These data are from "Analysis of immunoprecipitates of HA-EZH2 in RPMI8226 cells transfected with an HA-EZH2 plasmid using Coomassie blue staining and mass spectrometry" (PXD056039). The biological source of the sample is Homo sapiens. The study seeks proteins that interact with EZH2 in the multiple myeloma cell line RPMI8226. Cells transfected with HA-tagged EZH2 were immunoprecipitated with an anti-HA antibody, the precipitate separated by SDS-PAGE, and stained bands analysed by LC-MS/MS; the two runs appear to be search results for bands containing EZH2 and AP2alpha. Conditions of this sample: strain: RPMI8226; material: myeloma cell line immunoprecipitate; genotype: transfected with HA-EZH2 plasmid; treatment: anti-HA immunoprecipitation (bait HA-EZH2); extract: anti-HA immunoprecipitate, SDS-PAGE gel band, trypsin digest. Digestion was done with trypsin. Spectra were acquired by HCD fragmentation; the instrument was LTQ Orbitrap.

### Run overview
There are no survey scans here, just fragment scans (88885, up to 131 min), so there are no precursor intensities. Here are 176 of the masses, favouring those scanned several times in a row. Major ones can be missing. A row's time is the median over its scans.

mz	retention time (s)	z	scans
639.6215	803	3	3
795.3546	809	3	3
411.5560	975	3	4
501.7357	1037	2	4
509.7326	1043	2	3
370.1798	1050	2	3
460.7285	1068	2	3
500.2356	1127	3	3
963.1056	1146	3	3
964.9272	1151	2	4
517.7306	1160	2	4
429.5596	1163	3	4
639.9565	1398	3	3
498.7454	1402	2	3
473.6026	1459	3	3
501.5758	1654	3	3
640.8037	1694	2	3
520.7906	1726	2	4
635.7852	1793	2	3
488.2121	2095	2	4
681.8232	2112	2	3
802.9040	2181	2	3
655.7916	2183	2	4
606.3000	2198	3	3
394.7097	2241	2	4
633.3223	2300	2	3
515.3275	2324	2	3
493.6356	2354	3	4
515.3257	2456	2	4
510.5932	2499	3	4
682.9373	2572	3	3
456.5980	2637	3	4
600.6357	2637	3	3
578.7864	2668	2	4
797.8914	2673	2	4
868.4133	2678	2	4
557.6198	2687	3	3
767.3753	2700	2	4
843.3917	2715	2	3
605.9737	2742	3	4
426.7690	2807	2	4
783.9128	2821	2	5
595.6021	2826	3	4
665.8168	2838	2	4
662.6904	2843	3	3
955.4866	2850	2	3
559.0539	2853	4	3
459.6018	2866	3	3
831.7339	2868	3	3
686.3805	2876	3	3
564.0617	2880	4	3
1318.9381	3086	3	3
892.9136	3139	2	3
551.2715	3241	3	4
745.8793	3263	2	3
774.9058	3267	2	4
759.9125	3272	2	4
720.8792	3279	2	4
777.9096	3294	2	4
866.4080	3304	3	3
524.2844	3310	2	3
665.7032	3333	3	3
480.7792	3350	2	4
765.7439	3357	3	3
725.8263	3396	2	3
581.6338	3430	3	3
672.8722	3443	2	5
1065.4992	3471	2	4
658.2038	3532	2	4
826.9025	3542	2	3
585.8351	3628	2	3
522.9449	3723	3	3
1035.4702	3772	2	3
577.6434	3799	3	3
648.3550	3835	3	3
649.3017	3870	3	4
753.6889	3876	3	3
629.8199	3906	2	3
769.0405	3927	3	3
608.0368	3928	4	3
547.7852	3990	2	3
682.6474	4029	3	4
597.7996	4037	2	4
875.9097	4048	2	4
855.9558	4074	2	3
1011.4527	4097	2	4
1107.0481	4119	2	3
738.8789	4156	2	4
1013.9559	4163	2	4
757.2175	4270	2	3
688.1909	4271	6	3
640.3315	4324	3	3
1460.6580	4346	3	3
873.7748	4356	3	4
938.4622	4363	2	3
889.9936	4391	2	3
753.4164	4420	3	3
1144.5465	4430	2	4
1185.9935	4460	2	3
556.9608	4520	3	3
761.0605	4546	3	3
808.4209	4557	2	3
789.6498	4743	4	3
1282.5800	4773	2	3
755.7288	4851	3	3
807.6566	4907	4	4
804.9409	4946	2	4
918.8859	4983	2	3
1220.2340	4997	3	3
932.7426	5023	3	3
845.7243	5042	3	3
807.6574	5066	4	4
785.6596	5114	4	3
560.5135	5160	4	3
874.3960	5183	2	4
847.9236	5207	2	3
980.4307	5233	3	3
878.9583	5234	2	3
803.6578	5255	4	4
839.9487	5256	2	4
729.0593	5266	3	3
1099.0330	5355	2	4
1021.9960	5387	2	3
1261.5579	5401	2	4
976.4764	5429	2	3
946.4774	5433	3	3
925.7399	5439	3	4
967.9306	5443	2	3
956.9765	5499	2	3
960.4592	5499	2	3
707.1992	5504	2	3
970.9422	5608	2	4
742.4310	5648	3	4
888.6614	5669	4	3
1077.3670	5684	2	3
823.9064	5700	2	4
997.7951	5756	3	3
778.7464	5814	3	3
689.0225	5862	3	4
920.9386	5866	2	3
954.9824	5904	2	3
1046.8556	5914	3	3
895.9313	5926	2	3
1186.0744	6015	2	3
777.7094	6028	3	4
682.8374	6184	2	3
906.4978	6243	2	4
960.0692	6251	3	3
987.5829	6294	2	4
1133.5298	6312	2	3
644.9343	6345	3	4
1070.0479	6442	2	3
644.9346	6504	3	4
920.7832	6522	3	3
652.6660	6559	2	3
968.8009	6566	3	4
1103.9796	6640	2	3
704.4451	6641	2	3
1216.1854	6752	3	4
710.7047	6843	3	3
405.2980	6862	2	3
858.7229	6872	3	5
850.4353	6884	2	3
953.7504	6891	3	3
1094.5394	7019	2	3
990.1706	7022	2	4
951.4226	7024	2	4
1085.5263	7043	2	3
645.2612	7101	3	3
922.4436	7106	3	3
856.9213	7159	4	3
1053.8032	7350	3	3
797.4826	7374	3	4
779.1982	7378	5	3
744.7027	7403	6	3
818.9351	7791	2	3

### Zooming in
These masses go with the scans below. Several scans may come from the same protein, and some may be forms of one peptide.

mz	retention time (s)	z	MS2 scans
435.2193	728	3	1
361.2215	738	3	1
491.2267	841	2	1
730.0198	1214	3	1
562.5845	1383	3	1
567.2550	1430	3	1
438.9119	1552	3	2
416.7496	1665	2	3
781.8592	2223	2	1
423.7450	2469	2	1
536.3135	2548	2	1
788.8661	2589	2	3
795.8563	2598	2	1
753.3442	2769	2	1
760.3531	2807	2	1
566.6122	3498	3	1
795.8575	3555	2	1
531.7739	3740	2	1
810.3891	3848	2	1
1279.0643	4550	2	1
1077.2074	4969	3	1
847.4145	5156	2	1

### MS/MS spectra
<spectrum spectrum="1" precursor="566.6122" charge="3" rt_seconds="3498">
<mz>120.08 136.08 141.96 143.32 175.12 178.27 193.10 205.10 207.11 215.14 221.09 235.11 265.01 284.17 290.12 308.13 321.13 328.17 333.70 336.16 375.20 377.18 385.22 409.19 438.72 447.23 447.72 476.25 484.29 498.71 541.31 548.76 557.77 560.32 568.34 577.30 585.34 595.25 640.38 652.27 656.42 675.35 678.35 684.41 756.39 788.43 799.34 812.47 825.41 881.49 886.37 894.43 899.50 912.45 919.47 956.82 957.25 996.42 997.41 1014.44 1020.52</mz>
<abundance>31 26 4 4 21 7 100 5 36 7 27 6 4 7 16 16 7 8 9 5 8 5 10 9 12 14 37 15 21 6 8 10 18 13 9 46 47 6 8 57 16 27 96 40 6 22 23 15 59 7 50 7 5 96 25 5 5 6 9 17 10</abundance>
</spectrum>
Fragment assignments: y1+ +R = 175.12 | y3+ +SD = 377.18 | y4+ +W[Dioxidation] = 595.25 | y5+ +G = 652.27 | y6+ +F = 799.34 | y7+ +S = 886.37 | y8+ +Q = 1014.44 | b3+ +RLD = 385.22 | b4+ +V = 484.29 | b5+ +T = 585.34 | b6+ +V = 684.41 | b7+ +Q = 812.47 | b8+ +S = 899.50 | y8-H2O+ = 996.42 | y8-NH3+ = 997.41 | y8-H2O++ = 498.71 | b5-H2O++ = 284.17 | b6-H2O++ = 333.70 | b8-H2O+ = 881.49 | a6+ = 656.42 | F immonium = 120.08
Best candidate: RLDVTVQSFGW[Dioxidation]SDR
How sure: 90%
From: Protein FAM98B (FAM98B, Q52LJ0) (or a close relative)

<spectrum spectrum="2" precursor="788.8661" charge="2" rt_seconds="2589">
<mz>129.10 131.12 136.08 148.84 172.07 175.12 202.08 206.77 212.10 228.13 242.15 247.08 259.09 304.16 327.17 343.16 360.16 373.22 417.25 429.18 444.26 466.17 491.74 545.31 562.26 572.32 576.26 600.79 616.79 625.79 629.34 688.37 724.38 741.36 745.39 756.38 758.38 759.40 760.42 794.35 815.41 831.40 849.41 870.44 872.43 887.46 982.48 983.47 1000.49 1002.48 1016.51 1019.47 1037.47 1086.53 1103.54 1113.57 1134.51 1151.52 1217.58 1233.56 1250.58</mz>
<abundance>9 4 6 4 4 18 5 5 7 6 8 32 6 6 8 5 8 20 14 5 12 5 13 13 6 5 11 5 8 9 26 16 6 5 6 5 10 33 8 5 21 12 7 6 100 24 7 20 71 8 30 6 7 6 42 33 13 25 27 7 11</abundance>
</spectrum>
Fragment assignments: y1+ +R = 175.12 | y2+ +E = 304.16 | y3+ +L = 417.25 | y4+ +Q = 545.31 | y5+ +E[Methyl] = 688.37 | y6+ +A = 759.40 | y7+ +Q = 887.46 | y8+ +E = 1016.51 | y9+ +S = 1103.54 | y10+ +N = 1217.58 | b2+ +MD = 247.08 | b3+ +L = 360.16 | y7-NH3+ = 870.44 | y10-NH3++ = 600.79 | internal DLN = 343.16
Best candidate: MDLNSEQAE[Methyl]QLER
How sure: 90%
From: Protein FAM98B (FAM98B, Q52LJ0)

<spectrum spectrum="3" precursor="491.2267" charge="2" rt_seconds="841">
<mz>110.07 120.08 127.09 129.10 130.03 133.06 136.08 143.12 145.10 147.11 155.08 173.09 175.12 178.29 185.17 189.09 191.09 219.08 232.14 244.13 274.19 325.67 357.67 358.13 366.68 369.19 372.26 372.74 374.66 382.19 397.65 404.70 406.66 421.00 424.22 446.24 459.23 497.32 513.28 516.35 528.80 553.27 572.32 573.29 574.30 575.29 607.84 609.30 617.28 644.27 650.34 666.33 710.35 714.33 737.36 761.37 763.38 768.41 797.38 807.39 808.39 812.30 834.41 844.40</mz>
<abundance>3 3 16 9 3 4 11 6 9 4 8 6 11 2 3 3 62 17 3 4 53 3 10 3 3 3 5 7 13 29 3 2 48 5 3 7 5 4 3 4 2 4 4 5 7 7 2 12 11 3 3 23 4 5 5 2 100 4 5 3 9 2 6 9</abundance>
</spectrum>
Fragment assignments: y1+ +R = 175.12 | y2+ +V = 274.19 | y4+ +GD = 446.24 | y5+ +Y = 609.30 | y6+ +G = 666.33 | y7+ +P = 763.38 | y7++ = 382.19 | y8+ +A = 834.41 | b2+ +M[Oxidation]A = 219.08 | b2-CH4SO+ = 155.08 | b7-CH4SO+ = 644.27 | a2+ = 191.09 | precursor-CH4SO++ = 459.23 | Y immonium = 136.08
Best candidate: M[Oxidation]APGYGDVR
How sure: 99%
From: Trafficking protein particle complex subunit 13 (TRAPPC13, A5PLN9)
Apparently also in the isolation window: M[Oxidation]KELGVSTNANYK, charge 3, m/z 490.91; its peaks: y1+ = 147.11 | y3+ = 424.22 | b5+ = 575.29 | y6+ = 710.35 | y7+ = 797.38

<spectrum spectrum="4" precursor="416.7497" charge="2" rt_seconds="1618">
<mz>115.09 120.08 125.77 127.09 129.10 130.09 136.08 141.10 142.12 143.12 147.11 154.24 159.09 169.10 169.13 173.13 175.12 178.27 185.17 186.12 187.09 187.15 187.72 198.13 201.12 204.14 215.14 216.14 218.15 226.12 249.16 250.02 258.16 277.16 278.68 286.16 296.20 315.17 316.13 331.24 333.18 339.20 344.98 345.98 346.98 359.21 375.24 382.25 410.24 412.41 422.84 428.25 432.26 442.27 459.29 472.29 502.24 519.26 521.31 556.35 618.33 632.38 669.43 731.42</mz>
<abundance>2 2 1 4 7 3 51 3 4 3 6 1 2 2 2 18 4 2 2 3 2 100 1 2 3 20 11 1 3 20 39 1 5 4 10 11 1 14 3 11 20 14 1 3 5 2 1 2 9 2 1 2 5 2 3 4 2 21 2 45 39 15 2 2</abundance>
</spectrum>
Fragment assignments: y1+ +K = 147.11 | y2+ +A = 218.15 | y3+ +L = 331.24 | y4+ +Q = 459.29 | y5+ +P = 556.35 | y5++ = 278.68 | y6+ +L = 669.43 | b2+ +YL = 277.16 | y1-H2O+ = 129.10 | y1-NH3+ = 130.09 | y2-NH3+ = 201.12 | y4-NH3+ = 442.27 | a2+ = 249.16 | internal LPQ = 339.20 | internal PQLA = 410.24 | Y immonium = 136.08
Best candidate: YLPQLAK
How sure: 99%
From: Glutaryl-CoA dehydrogenase, mitochondrial (GCDH, Q92947) (or a close relative)

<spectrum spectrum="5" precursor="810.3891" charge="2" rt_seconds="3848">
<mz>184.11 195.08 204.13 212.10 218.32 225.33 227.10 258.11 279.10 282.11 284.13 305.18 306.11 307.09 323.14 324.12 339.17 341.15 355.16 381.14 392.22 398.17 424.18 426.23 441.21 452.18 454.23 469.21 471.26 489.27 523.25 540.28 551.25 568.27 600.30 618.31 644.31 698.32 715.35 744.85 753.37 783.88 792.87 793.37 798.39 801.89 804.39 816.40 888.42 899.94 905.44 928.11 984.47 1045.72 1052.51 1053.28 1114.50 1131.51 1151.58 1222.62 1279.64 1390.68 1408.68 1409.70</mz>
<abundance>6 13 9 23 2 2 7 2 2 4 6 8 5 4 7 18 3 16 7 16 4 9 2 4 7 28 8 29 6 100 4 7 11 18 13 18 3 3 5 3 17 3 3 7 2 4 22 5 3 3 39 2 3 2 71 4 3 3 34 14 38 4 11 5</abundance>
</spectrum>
Fragment assignments: y2+ +GK = 204.13 | y3+ +T = 305.18 | y4+ +S = 392.22 | y5+ +P = 489.27 | y6+ +E = 618.31 | y7+ +W = 804.39 | y8+ +T = 905.44 | y9+ +F = 1052.51 | y10+ +V = 1151.58 | y11+ +A = 1222.62 | y12+ +G = 1279.64 | y13+ +E = 1408.68 | y14++ +P = 753.37 | b2+ +NP = 212.10 | b3+ +E = 341.15 | b4+ +G = 398.17 | b5+ +A = 469.21 | b6+ +V = 568.27 | b7+ +F = 715.35 | b8+ +T = 816.40 | b10+ +WE = 1131.51 | y5-H2O+ = 471.26 | y6-H2O+ = 600.30 | y8-NH3+ = 888.42 | y13-H2O+ = 1390.68 | y14-NH3++ = 744.85 | b2-NH3+ = 195.08 | b3-H2O+ = 323.14 | b3-NH3+ = 324.12 | b4-NH3+ = 381.14 | b5-NH3+ = 452.18 | b6-NH3+ = 551.25 | b7-NH3+ = 698.32 | b8-H2O+ = 798.39 | b9-H2O+ = 984.47 | b10-NH3+ = 1114.50 | a2+ = 184.11 | a5+ = 441.21 | a6+ = 540.28 | internal PE = 227.10 | internal EGA = 258.11 | internal PEG = 284.13 | internal PEGA = 355.16 | internal PEGAV = 454.23
Best candidate: NPEGAVFTWEPSTGK
How sure: 99%

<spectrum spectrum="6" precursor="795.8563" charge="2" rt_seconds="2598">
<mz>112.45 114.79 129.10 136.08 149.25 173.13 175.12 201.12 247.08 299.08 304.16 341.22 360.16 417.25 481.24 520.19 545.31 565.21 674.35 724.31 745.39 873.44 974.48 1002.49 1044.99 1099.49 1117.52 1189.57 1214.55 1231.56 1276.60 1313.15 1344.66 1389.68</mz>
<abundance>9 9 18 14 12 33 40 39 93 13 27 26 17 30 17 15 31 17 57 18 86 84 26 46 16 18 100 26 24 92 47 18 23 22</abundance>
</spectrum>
Against scan 2, this peptide measures about 13.98 Da heavier. Recurring here: that scan's b2+, b3+, y1+, y2+, y3+ and y4+. Shifted by that mass: scan 2's y9+ to 1117.52, y10+ to 1231.56.
Fragment assignments: y1+ +R = 175.12 | y2+ +E = 304.16 | y3+ +L = 417.25 | y4+ +Q = 545.31 | y5+ +E = 674.35 | y6+ +A = 745.39 | y7+ +Q = 873.44 | y8+ +E = 1002.49 | y9+ +S[Formyl] = 1117.52 | y10+ +N = 1231.56 | b2+ +MD = 247.08 | b3+ +L = 360.16
Best candidate: MDLNS[Formyl]EQAEQLER
How sure: 90%
From: Protein FAM98B (FAM98B, Q52LJ0)

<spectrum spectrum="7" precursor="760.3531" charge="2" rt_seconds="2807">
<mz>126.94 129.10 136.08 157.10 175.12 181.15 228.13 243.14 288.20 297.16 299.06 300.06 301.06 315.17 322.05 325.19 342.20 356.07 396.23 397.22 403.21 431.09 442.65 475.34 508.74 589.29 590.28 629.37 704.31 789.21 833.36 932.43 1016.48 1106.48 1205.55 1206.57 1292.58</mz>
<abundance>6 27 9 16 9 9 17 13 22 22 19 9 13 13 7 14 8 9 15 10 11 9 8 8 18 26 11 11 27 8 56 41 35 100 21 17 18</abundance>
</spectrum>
Fragment assignments: y1+ +R = 175.12 | y3+ +NN = 403.21 | y4+ +W = 589.29 | y5+ +D = 704.31 | y6+ +E = 833.36 | y7+ +V = 932.43 | y8+ +C[Propionamide] = 1106.48 | y9+ +V = 1205.55 | y10+ +S = 1292.58 | b2+ +GV = 157.10 | b3+ +A = 228.13 | b4+ +S = 315.17 | b4-H2O+ = 297.16 | b5-H2O+ = 396.23 | a2+ = 129.10
Best candidate: GVASVC[Propionamide]VEDWNNR
How sure: 90%

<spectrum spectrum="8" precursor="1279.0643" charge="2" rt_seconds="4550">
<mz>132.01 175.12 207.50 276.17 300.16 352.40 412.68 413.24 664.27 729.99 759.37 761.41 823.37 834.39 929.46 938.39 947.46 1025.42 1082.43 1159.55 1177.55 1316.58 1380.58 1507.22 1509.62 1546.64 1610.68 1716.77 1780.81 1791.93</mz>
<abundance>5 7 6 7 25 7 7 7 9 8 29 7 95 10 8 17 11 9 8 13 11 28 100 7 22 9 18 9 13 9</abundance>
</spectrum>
Fragment assignments: y1+ +R = 175.12 | y2+ +T = 276.17 | y7+ = 823.37 | y8+ +D = 938.39 | y9+ +S = 1025.42 | y10+ +G = 1082.43 | y13+ +PNS = 1380.58 | y14+ +E = 1509.62 | y15+ +T = 1610.68 | b3+ +GEL = 300.16 | b4+ +L = 413.24 | b8+ = 834.39 | b9+ +L = 947.46 | b11+ +TE = 1177.55 | y7-CH4SO+ = 759.37 | y13-CH4SO+ = 1316.58 | b9-H2O+ = 929.46 | b11-H2O+ = 1159.55 | b17-H2O+ = 1716.77
Best candidate: GELLGC[Carbamidomethyl]FGLTEPNSGSDPSSM[Oxidation]ETR
How sure: 99%
From: Glutaryl-CoA dehydrogenase, mitochondrial (GCDH, Q92947)

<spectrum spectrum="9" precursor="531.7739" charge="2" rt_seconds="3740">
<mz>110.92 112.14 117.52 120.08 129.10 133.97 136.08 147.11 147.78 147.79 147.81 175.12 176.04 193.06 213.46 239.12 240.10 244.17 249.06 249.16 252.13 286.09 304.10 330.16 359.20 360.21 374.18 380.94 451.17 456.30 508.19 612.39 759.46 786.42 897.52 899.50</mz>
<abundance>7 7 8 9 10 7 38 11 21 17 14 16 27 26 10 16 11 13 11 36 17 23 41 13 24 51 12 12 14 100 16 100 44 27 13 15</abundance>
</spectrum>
Fragment assignments: y1+ +R = 175.12 | y4+ +PLA = 456.30 | y6+ +GV = 612.39 | y7+ +F = 759.46 | b1+ +[Formyl]-M[Oxidation] = 176.04 | b2+ +Q = 304.10 | b3+ +F = 451.17 | b4+ +G = 508.19 | b2-H2O+ = 286.09 | F immonium = 120.08
Best candidate: [Formyl]-M[Oxidation]QFGVPLAR
How sure: 90%
From: Glutaryl-CoA dehydrogenase, mitochondrial (GCDH, Q92947)

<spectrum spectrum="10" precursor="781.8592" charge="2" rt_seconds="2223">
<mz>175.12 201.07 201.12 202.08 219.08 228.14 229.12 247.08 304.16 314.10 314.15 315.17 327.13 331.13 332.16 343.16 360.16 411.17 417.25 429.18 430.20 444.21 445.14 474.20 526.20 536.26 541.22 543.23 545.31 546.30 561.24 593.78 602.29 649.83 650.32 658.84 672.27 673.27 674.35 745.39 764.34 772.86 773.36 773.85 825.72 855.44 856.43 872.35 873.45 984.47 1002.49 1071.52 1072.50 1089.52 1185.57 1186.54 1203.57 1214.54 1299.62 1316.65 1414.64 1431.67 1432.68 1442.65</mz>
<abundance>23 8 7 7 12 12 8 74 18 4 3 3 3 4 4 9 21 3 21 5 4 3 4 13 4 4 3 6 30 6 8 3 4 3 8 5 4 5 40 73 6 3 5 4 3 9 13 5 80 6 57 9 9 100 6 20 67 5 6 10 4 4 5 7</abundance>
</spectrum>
Relative to scan 2, this peptide measures about 14.01 Da lighter. Shared peaks include that scan's b2+, b3+, y1+, y2+, y3+ and y4+. Shifted by that mass: scan 2's y5+ to 674.35, y6+ to 745.39, y7+ to 873.45, y8+ to 1002.49, y9+ to 1089.52.
Fragment assignments: y1+ +R = 175.12 | y2+ +E = 304.16 | y3+ +L = 417.25 | y4+ +Q = 545.31 | y5+ +E = 674.35 | y6+ +A = 745.39 | y7+ +Q = 873.45 | y8+ +E = 1002.49 | y9+ +S = 1089.52 | y10+ +N = 1203.57 | y10++ = 602.29 | y11+ +L = 1316.65 | y11++ = 658.84 | y12+ +D = 1431.67 | b2+ +MD = 247.08 | b3+ +L = 360.16 | b4+ +N = 474.20 | b5+ +S = 561.24 | y7-H2O+ = 855.44 | y7-NH3+ = 856.43 | y9-H2O+ = 1071.52 | y9-NH3+ = 1072.50 | y9-H2O++ = 536.26 | y10-NH3+ = 1186.54 | y11-NH3+ = 1299.62 | y11-H2O++ = 649.83 | y11-NH3++ = 650.32 | b5-H2O+ = 543.23 | b6-H2O+ = 672.27 | b8-NH3+ = 872.35 | a2+ = 219.08 | a3+ = 332.16 | precursor-H2O++ = 772.86 | internal DL-CO = 201.12 | internal NS = 202.08 | internal LN = 228.14 | internal DL = 229.12 | internal LNS = 315.17 | internal NSE = 331.13 | internal DLN = 343.16 | internal DLNS = 430.20 | internal LNSE = 444.21 | precursor-H2O++ 13C = 773.36 | y12+ 13C = 1432.68
Best candidate: MDLNSEQAEQLER
How sure: 99%
From: Protein FAM98B (FAM98B, Q52LJ0)

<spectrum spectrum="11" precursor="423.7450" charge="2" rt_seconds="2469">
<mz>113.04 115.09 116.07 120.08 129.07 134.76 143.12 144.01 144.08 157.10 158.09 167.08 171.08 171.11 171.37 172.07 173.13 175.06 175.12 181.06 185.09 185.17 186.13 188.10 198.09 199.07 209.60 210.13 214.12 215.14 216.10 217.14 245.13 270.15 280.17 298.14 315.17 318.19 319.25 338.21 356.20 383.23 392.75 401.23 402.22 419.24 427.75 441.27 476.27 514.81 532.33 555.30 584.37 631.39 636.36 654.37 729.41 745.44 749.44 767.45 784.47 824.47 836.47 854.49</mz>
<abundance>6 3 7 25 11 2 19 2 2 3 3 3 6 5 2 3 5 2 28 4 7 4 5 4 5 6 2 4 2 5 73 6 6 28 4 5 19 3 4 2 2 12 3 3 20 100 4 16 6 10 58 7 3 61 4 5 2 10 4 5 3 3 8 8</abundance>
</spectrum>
Fragment assignments: y1+ +R = 175.12 | y3+ +PF = 419.24 | y4+ +L = 532.33 | y5+ +V = 631.39 | y6+ +N = 745.44 | b2+ +TN = 216.10 | b3+ +V = 315.17 | y1-NH3+ = 158.09 | y3-H2O+ = 401.23 | y3-NH3+ = 402.22 | b2-H2O+ = 198.09 | b2-NH3+ = 199.07 | b3-NH3+ = 298.14 | b6-H2O+ = 654.37 | a2+ = 188.10 | internal NV-CO = 186.13 | internal NV = 214.12 | internal PF-CO = 217.14 | internal PF = 245.13 | F immonium = 120.08
Best candidate: TNVLPFR
How sure: 99%
From: DNA-directed RNA polymerase II subunit GRINL1A (POLR2M, P0CAP2)

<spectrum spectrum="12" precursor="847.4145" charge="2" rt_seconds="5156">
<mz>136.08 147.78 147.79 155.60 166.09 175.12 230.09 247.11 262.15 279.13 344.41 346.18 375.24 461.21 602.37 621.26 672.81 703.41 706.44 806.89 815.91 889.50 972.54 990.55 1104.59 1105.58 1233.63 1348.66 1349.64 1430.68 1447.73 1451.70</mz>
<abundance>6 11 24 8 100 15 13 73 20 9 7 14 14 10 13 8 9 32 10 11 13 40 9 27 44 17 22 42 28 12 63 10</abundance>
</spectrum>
Fragment assignments: y1+ +R = 175.12 | y2+ +S = 262.15 | y3+ +L = 375.24 | y5+ +NL = 602.37 | y6+ +T = 703.41 | y7+ +W = 889.50 | y8+ +T = 990.55 | y9+ +N = 1104.59 | y10+ +E = 1233.63 | y11+ +D = 1348.66 | y12+ +V = 1447.73 | b2+ +VM[Oxidation] = 247.11 | b3+ +V = 346.18 | b4+ +D = 461.21
Best candidate: VM[Oxidation]VDENTWTNLLSR
How sure: 99%
From: Centrosomal protein of 44 kDa (CEP44, Q9C0F1)

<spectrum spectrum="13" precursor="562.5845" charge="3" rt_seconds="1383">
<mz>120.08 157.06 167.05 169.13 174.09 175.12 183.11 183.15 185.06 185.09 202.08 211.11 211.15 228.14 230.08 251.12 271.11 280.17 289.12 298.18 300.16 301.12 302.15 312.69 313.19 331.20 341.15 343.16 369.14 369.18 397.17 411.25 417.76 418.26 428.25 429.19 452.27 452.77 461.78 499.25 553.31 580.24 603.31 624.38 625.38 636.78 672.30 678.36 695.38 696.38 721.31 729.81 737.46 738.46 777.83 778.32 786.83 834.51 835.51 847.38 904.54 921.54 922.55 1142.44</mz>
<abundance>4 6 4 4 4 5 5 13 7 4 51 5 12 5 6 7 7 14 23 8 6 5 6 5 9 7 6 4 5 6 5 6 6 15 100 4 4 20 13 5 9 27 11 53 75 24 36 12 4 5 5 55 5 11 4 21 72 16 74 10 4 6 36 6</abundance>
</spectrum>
Fragment assignments: y1+ +R = 175.12 | y8++ = 580.24 | y9++ +L = 636.78 | y10++ +A = 672.30 | y11++ +D = 729.81 | y12++ +N = 786.83 | b2+ +IN = 228.14 | b3+ +D = 343.16 | y8-NH3+ = 1142.44 | y12-H2O++ = 777.83 | y12-NH3++ = 778.32 | b2-NH3+ = 211.11 | b4-NH3+ = 397.17 | internal DAL = 300.16 | internal NDA = 301.12
Best candidate: INDALSC[Carbamidomethyl]EYEC[Carbamidomethyl]RR
How sure: 99%
From: Protein FAM98B (FAM98B, Q52LJ0)
Apparently also in the isolation window: SNSPLPVPPSK, charge 2, m/z 561.81; its peaks: b2+ = 202.08 | b3+ = 289.12 | y3+ = 331.20 | y4+ = 428.25 | b5+ = 499.25 | y6+ = 624.38 | b7+ = 695.38 | y7+ = 737.46 | y8+ = 834.51 | y9+ = 921.54

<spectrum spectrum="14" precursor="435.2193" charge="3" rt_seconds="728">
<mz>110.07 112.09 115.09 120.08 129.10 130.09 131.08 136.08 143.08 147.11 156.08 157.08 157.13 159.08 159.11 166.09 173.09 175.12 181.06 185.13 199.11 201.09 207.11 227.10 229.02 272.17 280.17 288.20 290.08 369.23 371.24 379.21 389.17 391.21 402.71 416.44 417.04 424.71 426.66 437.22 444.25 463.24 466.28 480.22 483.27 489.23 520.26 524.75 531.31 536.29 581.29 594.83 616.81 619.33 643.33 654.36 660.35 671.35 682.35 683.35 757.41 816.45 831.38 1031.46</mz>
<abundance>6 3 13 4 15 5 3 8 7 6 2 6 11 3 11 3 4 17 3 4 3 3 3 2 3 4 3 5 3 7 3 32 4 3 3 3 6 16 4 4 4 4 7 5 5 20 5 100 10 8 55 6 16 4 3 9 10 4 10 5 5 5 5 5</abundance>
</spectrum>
Fragment assignments: y1+ +R = 175.12 | y4++ +EVR = 280.17 | y6++ +C[Carbamidomethyl]E = 424.71 | y7++ +E = 489.23 | y8++ +A = 524.75 | y9++ +I = 581.29 | y10++ +A = 616.81 | b2+ +AA = 143.08 | y5-NH3+ = 671.35 | y6-NH3+ = 831.38 | y7-H2O++ = 480.22 | y8-NH3+ = 1031.46 | a2+ = 115.09 | internal AI-CO = 157.13 | internal AE-CO = 173.09 | internal AI = 185.13 | internal AE = 201.09 | R-NH3 immonium = 112.09
Best candidate: AAIAEC[Carbamidomethyl]EEVRR
How sure: 99%
From: DNA-directed RNA polymerase II subunit GRINL1A (POLR2M, P0CAP2)

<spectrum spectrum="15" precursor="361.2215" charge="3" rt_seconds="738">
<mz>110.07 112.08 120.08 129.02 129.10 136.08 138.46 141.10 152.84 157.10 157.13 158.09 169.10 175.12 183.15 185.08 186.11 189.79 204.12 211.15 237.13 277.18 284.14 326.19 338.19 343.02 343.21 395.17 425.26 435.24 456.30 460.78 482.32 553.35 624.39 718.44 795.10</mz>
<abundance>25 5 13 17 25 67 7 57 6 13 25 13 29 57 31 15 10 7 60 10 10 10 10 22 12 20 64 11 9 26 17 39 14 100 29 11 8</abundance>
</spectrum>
Fragment assignments: y1+ +R = 175.12 | y3+ +PA = 343.21 | y4+ +L = 456.30 | y5+ +P = 553.35 | y5++ = 277.18 | b3++ +RSA = 158.09 | y3-NH3+ = 326.19
Best candidate: RSATLPLPAR
How sure: 98%
From: Sorbin and SH3 domain-containing protein 1 (SORBS1, Q9BX66)

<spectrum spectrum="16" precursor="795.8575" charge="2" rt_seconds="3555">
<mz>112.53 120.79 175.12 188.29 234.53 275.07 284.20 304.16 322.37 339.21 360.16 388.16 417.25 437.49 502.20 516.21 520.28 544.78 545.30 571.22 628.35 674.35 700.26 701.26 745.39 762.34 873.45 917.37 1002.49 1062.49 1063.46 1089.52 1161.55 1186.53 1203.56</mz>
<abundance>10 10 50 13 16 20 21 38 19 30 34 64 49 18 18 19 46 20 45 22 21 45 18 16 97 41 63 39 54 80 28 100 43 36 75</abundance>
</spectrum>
The same precursor as scan 6, but 16 min later. A modification may sit on another residue here, which would move the fragments between the two sites. The peaks in common include scan 6's y1+, y2+, y3+, y4+, y5+, y6+, y7+ and y8+.
Fragment assignments: y1+ +R = 175.12 | y2+ +E = 304.16 | y3+ +L = 417.25 | y4+ +Q = 545.30 | y5+ +E = 674.35 | y6+ +A = 745.39 | y7+ +Q = 873.45 | y8+ +E = 1002.49 | y9+ +S = 1089.52 | y10+ +N = 1203.56 | b2+ +[Formyl]-MD = 275.07 | b3+ +L = 388.16 | b4+ +N = 502.20 | b8+ = 917.37 | y10-NH3+ = 1186.53 | b5-H2O+ = 571.22 | b6-H2O+ = 700.26 | b6-NH3+ = 701.26 | a3+ = 360.16
Best candidate: [Formyl]-MDLNSEQAEQLER
How sure: 90%
From: Protein FAM98B (FAM98B, Q52LJ0)

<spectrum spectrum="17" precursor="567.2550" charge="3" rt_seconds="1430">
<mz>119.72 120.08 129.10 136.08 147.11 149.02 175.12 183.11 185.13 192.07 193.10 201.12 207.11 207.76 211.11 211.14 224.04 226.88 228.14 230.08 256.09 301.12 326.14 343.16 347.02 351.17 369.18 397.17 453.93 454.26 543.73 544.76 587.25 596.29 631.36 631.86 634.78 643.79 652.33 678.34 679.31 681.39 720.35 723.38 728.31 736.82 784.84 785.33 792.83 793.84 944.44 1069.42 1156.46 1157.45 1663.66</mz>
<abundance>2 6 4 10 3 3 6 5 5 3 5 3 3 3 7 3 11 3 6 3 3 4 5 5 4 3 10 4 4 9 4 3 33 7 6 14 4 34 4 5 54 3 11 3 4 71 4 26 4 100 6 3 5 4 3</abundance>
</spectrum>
Fragment assignments: y1+ +R = 175.12 | y7++ = 543.73 | y8++ +S = 587.25 | y9++ +L = 643.79 | y10++ +A = 679.31 | y11++ +D = 736.82 | y12++ +N = 793.84 | b2+ +IN = 228.14 | b3+ +D = 343.16 | y7-NH3+ = 1069.42 | y8-NH3+ = 1156.46 | y9-H2O++ = 634.78 | y11-NH3++ = 728.31 | y12-H2O++ = 784.84 | y12-NH3++ = 785.33 | b2-NH3+ = 211.11 | b3-NH3+ = 326.14 | b4-NH3+ = 397.17 | internal LS-H2O = 183.11 | internal AL = 185.13 | internal LS = 201.12 | internal ND = 230.08 | internal NDA = 301.12 | Y immonium = 136.08
Best candidate: INDALSC[Carbamidomethyl]E[Methyl]YEC[Carbamidomethyl]RR
How sure: 35%
Close rivals: INDALSC[Carbamidomethyl]EYE[Methyl]C[Carbamidomethyl]RR (prob. 35%); INDALSC[Carbamidomethyl]EYEC[Carbamidomethyl]R[Methyl]R (prob. 20%)
From: Protein FAM98B (FAM98B, Q52LJ0)

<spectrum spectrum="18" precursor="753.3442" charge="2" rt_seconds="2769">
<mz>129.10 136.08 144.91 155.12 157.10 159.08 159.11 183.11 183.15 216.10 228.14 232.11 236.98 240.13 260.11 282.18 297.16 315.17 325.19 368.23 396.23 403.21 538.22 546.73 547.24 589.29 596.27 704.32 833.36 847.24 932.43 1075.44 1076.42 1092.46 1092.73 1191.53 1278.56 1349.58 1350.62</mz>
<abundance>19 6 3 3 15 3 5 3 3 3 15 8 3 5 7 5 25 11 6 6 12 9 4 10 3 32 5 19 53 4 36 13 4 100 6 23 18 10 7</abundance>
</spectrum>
Relative to scan 7, this peptide measures about 14.02 Da lighter. Recurring here: scan 7's b2+, b3+, b4+, y3+, y4+, y5+, y6+ and y7+. Moved by the same mass: scan 7's y8+ to 1092.46, y9+ to 1191.53, y10+ to 1278.56.
Fragment assignments: y3+ +NNR = 403.21 | y4+ +W = 589.29 | y5+ +D = 704.32 | y6+ +E = 833.36 | y7+ +V = 932.43 | y8+ +C[Carbamidomethyl] = 1092.46 | y9+ +V = 1191.53 | y9++ = 596.27 | y10+ +S = 1278.56 | b2+ +GV = 157.10 | b3+ +A = 228.14 | b4+ +S = 315.17 | y8-NH3++ = 538.22 | b4-H2O+ = 297.16 | b5-H2O+ = 396.23 | a2+ = 129.10 | internal AS = 159.08 | internal VC[Carbamidomethyl]-CO = 232.11 | internal VC[Carbamidomethyl] = 260.11
Best candidate: GVASVC[Carbamidomethyl]VEDWNNR
How sure: 99%

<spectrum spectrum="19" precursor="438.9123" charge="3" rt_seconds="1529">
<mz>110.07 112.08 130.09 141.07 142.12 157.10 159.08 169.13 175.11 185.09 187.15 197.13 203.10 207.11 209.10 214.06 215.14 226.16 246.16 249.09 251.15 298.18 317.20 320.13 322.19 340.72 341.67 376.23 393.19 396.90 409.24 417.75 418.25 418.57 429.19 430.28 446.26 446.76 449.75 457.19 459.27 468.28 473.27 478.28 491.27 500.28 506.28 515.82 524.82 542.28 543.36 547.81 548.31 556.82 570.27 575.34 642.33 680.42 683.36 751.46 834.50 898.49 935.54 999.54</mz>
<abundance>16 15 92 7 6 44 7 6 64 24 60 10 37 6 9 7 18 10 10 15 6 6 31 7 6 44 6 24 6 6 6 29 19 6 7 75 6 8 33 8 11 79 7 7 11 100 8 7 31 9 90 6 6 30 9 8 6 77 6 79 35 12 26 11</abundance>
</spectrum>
Fragment assignments: y2+ +AR = 246.16 | y3+ +A = 317.20 | y4+ +L = 430.28 | y5+ +L = 543.36 | y6+ +H = 680.42 | y6++ = 340.72 | y7+ +A = 751.46 | y7++ = 376.23 | y8+ +M[Oxidation] = 898.49 | y8++ = 449.75 | y9+ +T = 999.54 | y9++ = 500.28 | y10++ +I = 556.82 | b2+ +TT = 203.10 | y8-CH4SO+ = 834.50 | y8-CH4SO++ = 417.75 | y9-CH4SO+ = 935.54 | y9-CH4SO++ = 468.28 | y9-H2O++ = 491.27 | y10-CH4SO++ = 524.82 | y10-H2O++ = 547.81 | b2-H2O+ = 185.09 | b3-H2O+ = 298.18 | a2+ = 175.11 | internal TI-CO = 187.15 | internal TI-H2O = 197.13 | internal AH = 209.10 | internal TI = 215.14 | internal TM[Oxidation] = 249.09 | internal HL = 251.15 | internal TM[Oxidation]A = 320.13 | internal AHL = 322.19 | internal TM[Oxidation]AH = 457.19 | H immonium = 110.07 | y10-H2O++ 13C = 548.31
Best candidate: TTITM[Oxidation]AHLLAAR
How sure: 99%
From: Protein FAM98B (FAM98B, Q52LJ0)

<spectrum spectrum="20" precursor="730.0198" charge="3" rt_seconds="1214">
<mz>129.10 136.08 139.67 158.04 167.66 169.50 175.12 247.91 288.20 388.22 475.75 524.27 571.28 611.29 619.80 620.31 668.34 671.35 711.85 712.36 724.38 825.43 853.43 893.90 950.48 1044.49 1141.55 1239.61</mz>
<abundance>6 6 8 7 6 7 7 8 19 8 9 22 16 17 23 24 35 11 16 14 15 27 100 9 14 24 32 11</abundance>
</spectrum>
Fragment assignments: y5+ = 671.35 | y8+ +PEM[Oxidation] = 1044.49 | y9+ +P = 1141.55 | y9++ = 571.28 | y10++ +P = 619.80 | y11++ +P = 668.34 | b3++ +GGR = 136.08 | b6+ +PNE = 611.29 | b7+ +I = 724.38 | b8+ +E = 853.43 | b9+ +P = 950.48 | b9++ = 475.75 | b10++ +P = 524.27 | y1-H2O+ = 129.10 | a8+ = 825.43 | y10++ 13C = 620.31
Best candidate: GGRPNEIEPPPPEM[Oxidation]PPW[Oxidation]QK
How sure: 35%
From: Protein FAM98B (FAM98B, Q52LJ0) (or a close relative), if the peptide is right

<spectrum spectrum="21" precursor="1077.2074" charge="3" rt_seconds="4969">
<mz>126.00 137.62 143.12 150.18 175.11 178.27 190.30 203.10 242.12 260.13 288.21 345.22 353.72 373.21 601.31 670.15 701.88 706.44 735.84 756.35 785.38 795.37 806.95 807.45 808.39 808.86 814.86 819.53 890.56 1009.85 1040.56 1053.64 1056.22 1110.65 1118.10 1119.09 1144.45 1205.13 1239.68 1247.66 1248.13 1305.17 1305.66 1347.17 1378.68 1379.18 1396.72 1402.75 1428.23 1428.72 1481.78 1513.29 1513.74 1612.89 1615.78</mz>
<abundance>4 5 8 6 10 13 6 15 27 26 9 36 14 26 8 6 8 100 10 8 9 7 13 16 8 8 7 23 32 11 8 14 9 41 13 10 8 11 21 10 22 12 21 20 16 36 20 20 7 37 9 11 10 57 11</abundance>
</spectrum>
Fragment assignments: no ion series assigned
Best candidate: unidentified

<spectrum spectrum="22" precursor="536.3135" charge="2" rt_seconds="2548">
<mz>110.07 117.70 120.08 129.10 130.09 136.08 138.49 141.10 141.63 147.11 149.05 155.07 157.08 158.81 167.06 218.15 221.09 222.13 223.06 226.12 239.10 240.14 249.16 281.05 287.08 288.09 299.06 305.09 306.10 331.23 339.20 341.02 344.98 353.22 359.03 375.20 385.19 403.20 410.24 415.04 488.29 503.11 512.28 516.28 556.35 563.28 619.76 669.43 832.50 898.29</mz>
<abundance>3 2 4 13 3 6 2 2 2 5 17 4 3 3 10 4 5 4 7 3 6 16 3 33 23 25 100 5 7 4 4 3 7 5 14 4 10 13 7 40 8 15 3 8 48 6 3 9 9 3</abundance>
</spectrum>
Compared with scan 4, the neutral mass is about 239.13 Da heavier. Recurring here: scan 4's y1+, y2+, y3+, y5+ and y6+. Shifted by that mass: that scan's b2+ to 516.28 (b4+ here).
Fragment assignments: y1+ +K = 147.11 | y2+ +A = 218.15 | y3+ +L = 331.23 | y5+ +PQ = 556.35 | y6+ +L = 669.43 | y7+ +Y = 832.50 | b2+ +[Gln->pyro-Glu]-QK = 240.14 | b3+ +Y = 403.20 | b4+ +L = 516.28 | y1-H2O+ = 129.10 | y1-NH3+ = 130.09 | b2-H2O+ = 222.13 | b3-H2O+ = 385.19 | a3+ = 375.20 | internal LPQ = 339.20 | internal PQLA = 410.24 | Y immonium = 136.08
Best candidate: [Gln->pyro-Glu]-QKYLPQLAK
How sure: 99%
From: Glutaryl-CoA dehydrogenase, mitochondrial (GCDH, Q92947)

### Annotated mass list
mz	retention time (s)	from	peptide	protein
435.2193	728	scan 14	AAIAEC[Carbamidomethyl]EEVRR	POLR2M
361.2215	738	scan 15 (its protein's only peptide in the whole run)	RSATLPLPAR	SORBS1 (rests on one peptide)
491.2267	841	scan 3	M[Oxidation]APGYGDVR	TRAPPC13
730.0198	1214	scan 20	GGRPNEIEPPPPEM[Oxidation]PPW[Oxidation]QK (only a guess)	FAM98B (or a close relative), if the peptide is right
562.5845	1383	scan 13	INDALSC[Carbamidomethyl]EYEC[Carbamidomethyl]RR	FAM98B
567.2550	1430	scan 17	INDALSC[Carbamidomethyl]E[Methyl]YEC[Carbamidomethyl]RR (site uncertain)	FAM98B
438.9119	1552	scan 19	TTITM[Oxidation]AHLLAAR	FAM98B
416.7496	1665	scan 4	YLPQLAK	GCDH (or a close relative)
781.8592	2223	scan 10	MDLNSEQAEQLER	FAM98B
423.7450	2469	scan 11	TNVLPFR	POLR2M
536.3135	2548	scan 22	[Gln->pyro-Glu]-QKYLPQLAK	GCDH
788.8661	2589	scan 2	MDLNSEQAE[Methyl]QLER	FAM98B
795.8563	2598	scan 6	MDLNS[Formyl]EQAEQLER	FAM98B
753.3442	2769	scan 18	GVASVC[Carbamidomethyl]VEDWNNR	-
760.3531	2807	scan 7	GVASVC[Propionamide]VEDWNNR	-
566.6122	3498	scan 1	RLDVTVQSFGW[Dioxidation]SDR	FAM98B (or a close relative)
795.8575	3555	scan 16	[Formyl]-MDLNSEQAEQLER	FAM98B
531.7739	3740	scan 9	[Formyl]-M[Oxidation]QFGVPLAR	GCDH
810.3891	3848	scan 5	NPEGAVFTWEPSTGK	-
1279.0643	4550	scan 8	GELLGC[Carbamidomethyl]FGLTEPNSGSDPSSM[Oxidation]ETR	GCDH
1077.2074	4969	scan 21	no label	-
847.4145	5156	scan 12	VM[Oxidation]VDENTWTNLLSR	CEP44

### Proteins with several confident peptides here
- Scans 1, 2, 6, 10, 13, 16, 17 and 19: 4 peptides of Protein FAM98B (FAM98B, Q52LJ0). These scans cover residues 197-222, 228-241 and 264-275 of its 433 residues. 1 of the peptides could also come from a close relative. Scan 20 may belong here too.
- Scans 4, 8, 9 and 22: 4 peptides of Glutaryl-CoA dehydrogenase, mitochondrial (GCDH, Q92947). These scans cover residues 162-194 and 320-328 of its 438 residues. 1 of the peptides could also come from a close relative.
- Scans 11 and 14: 2 peptides of DNA-directed RNA polymerase II subunit GRINL1A (POLR2M, P0CAP2). These scans cover residues 60-70 and 251-257 of its 368 residues.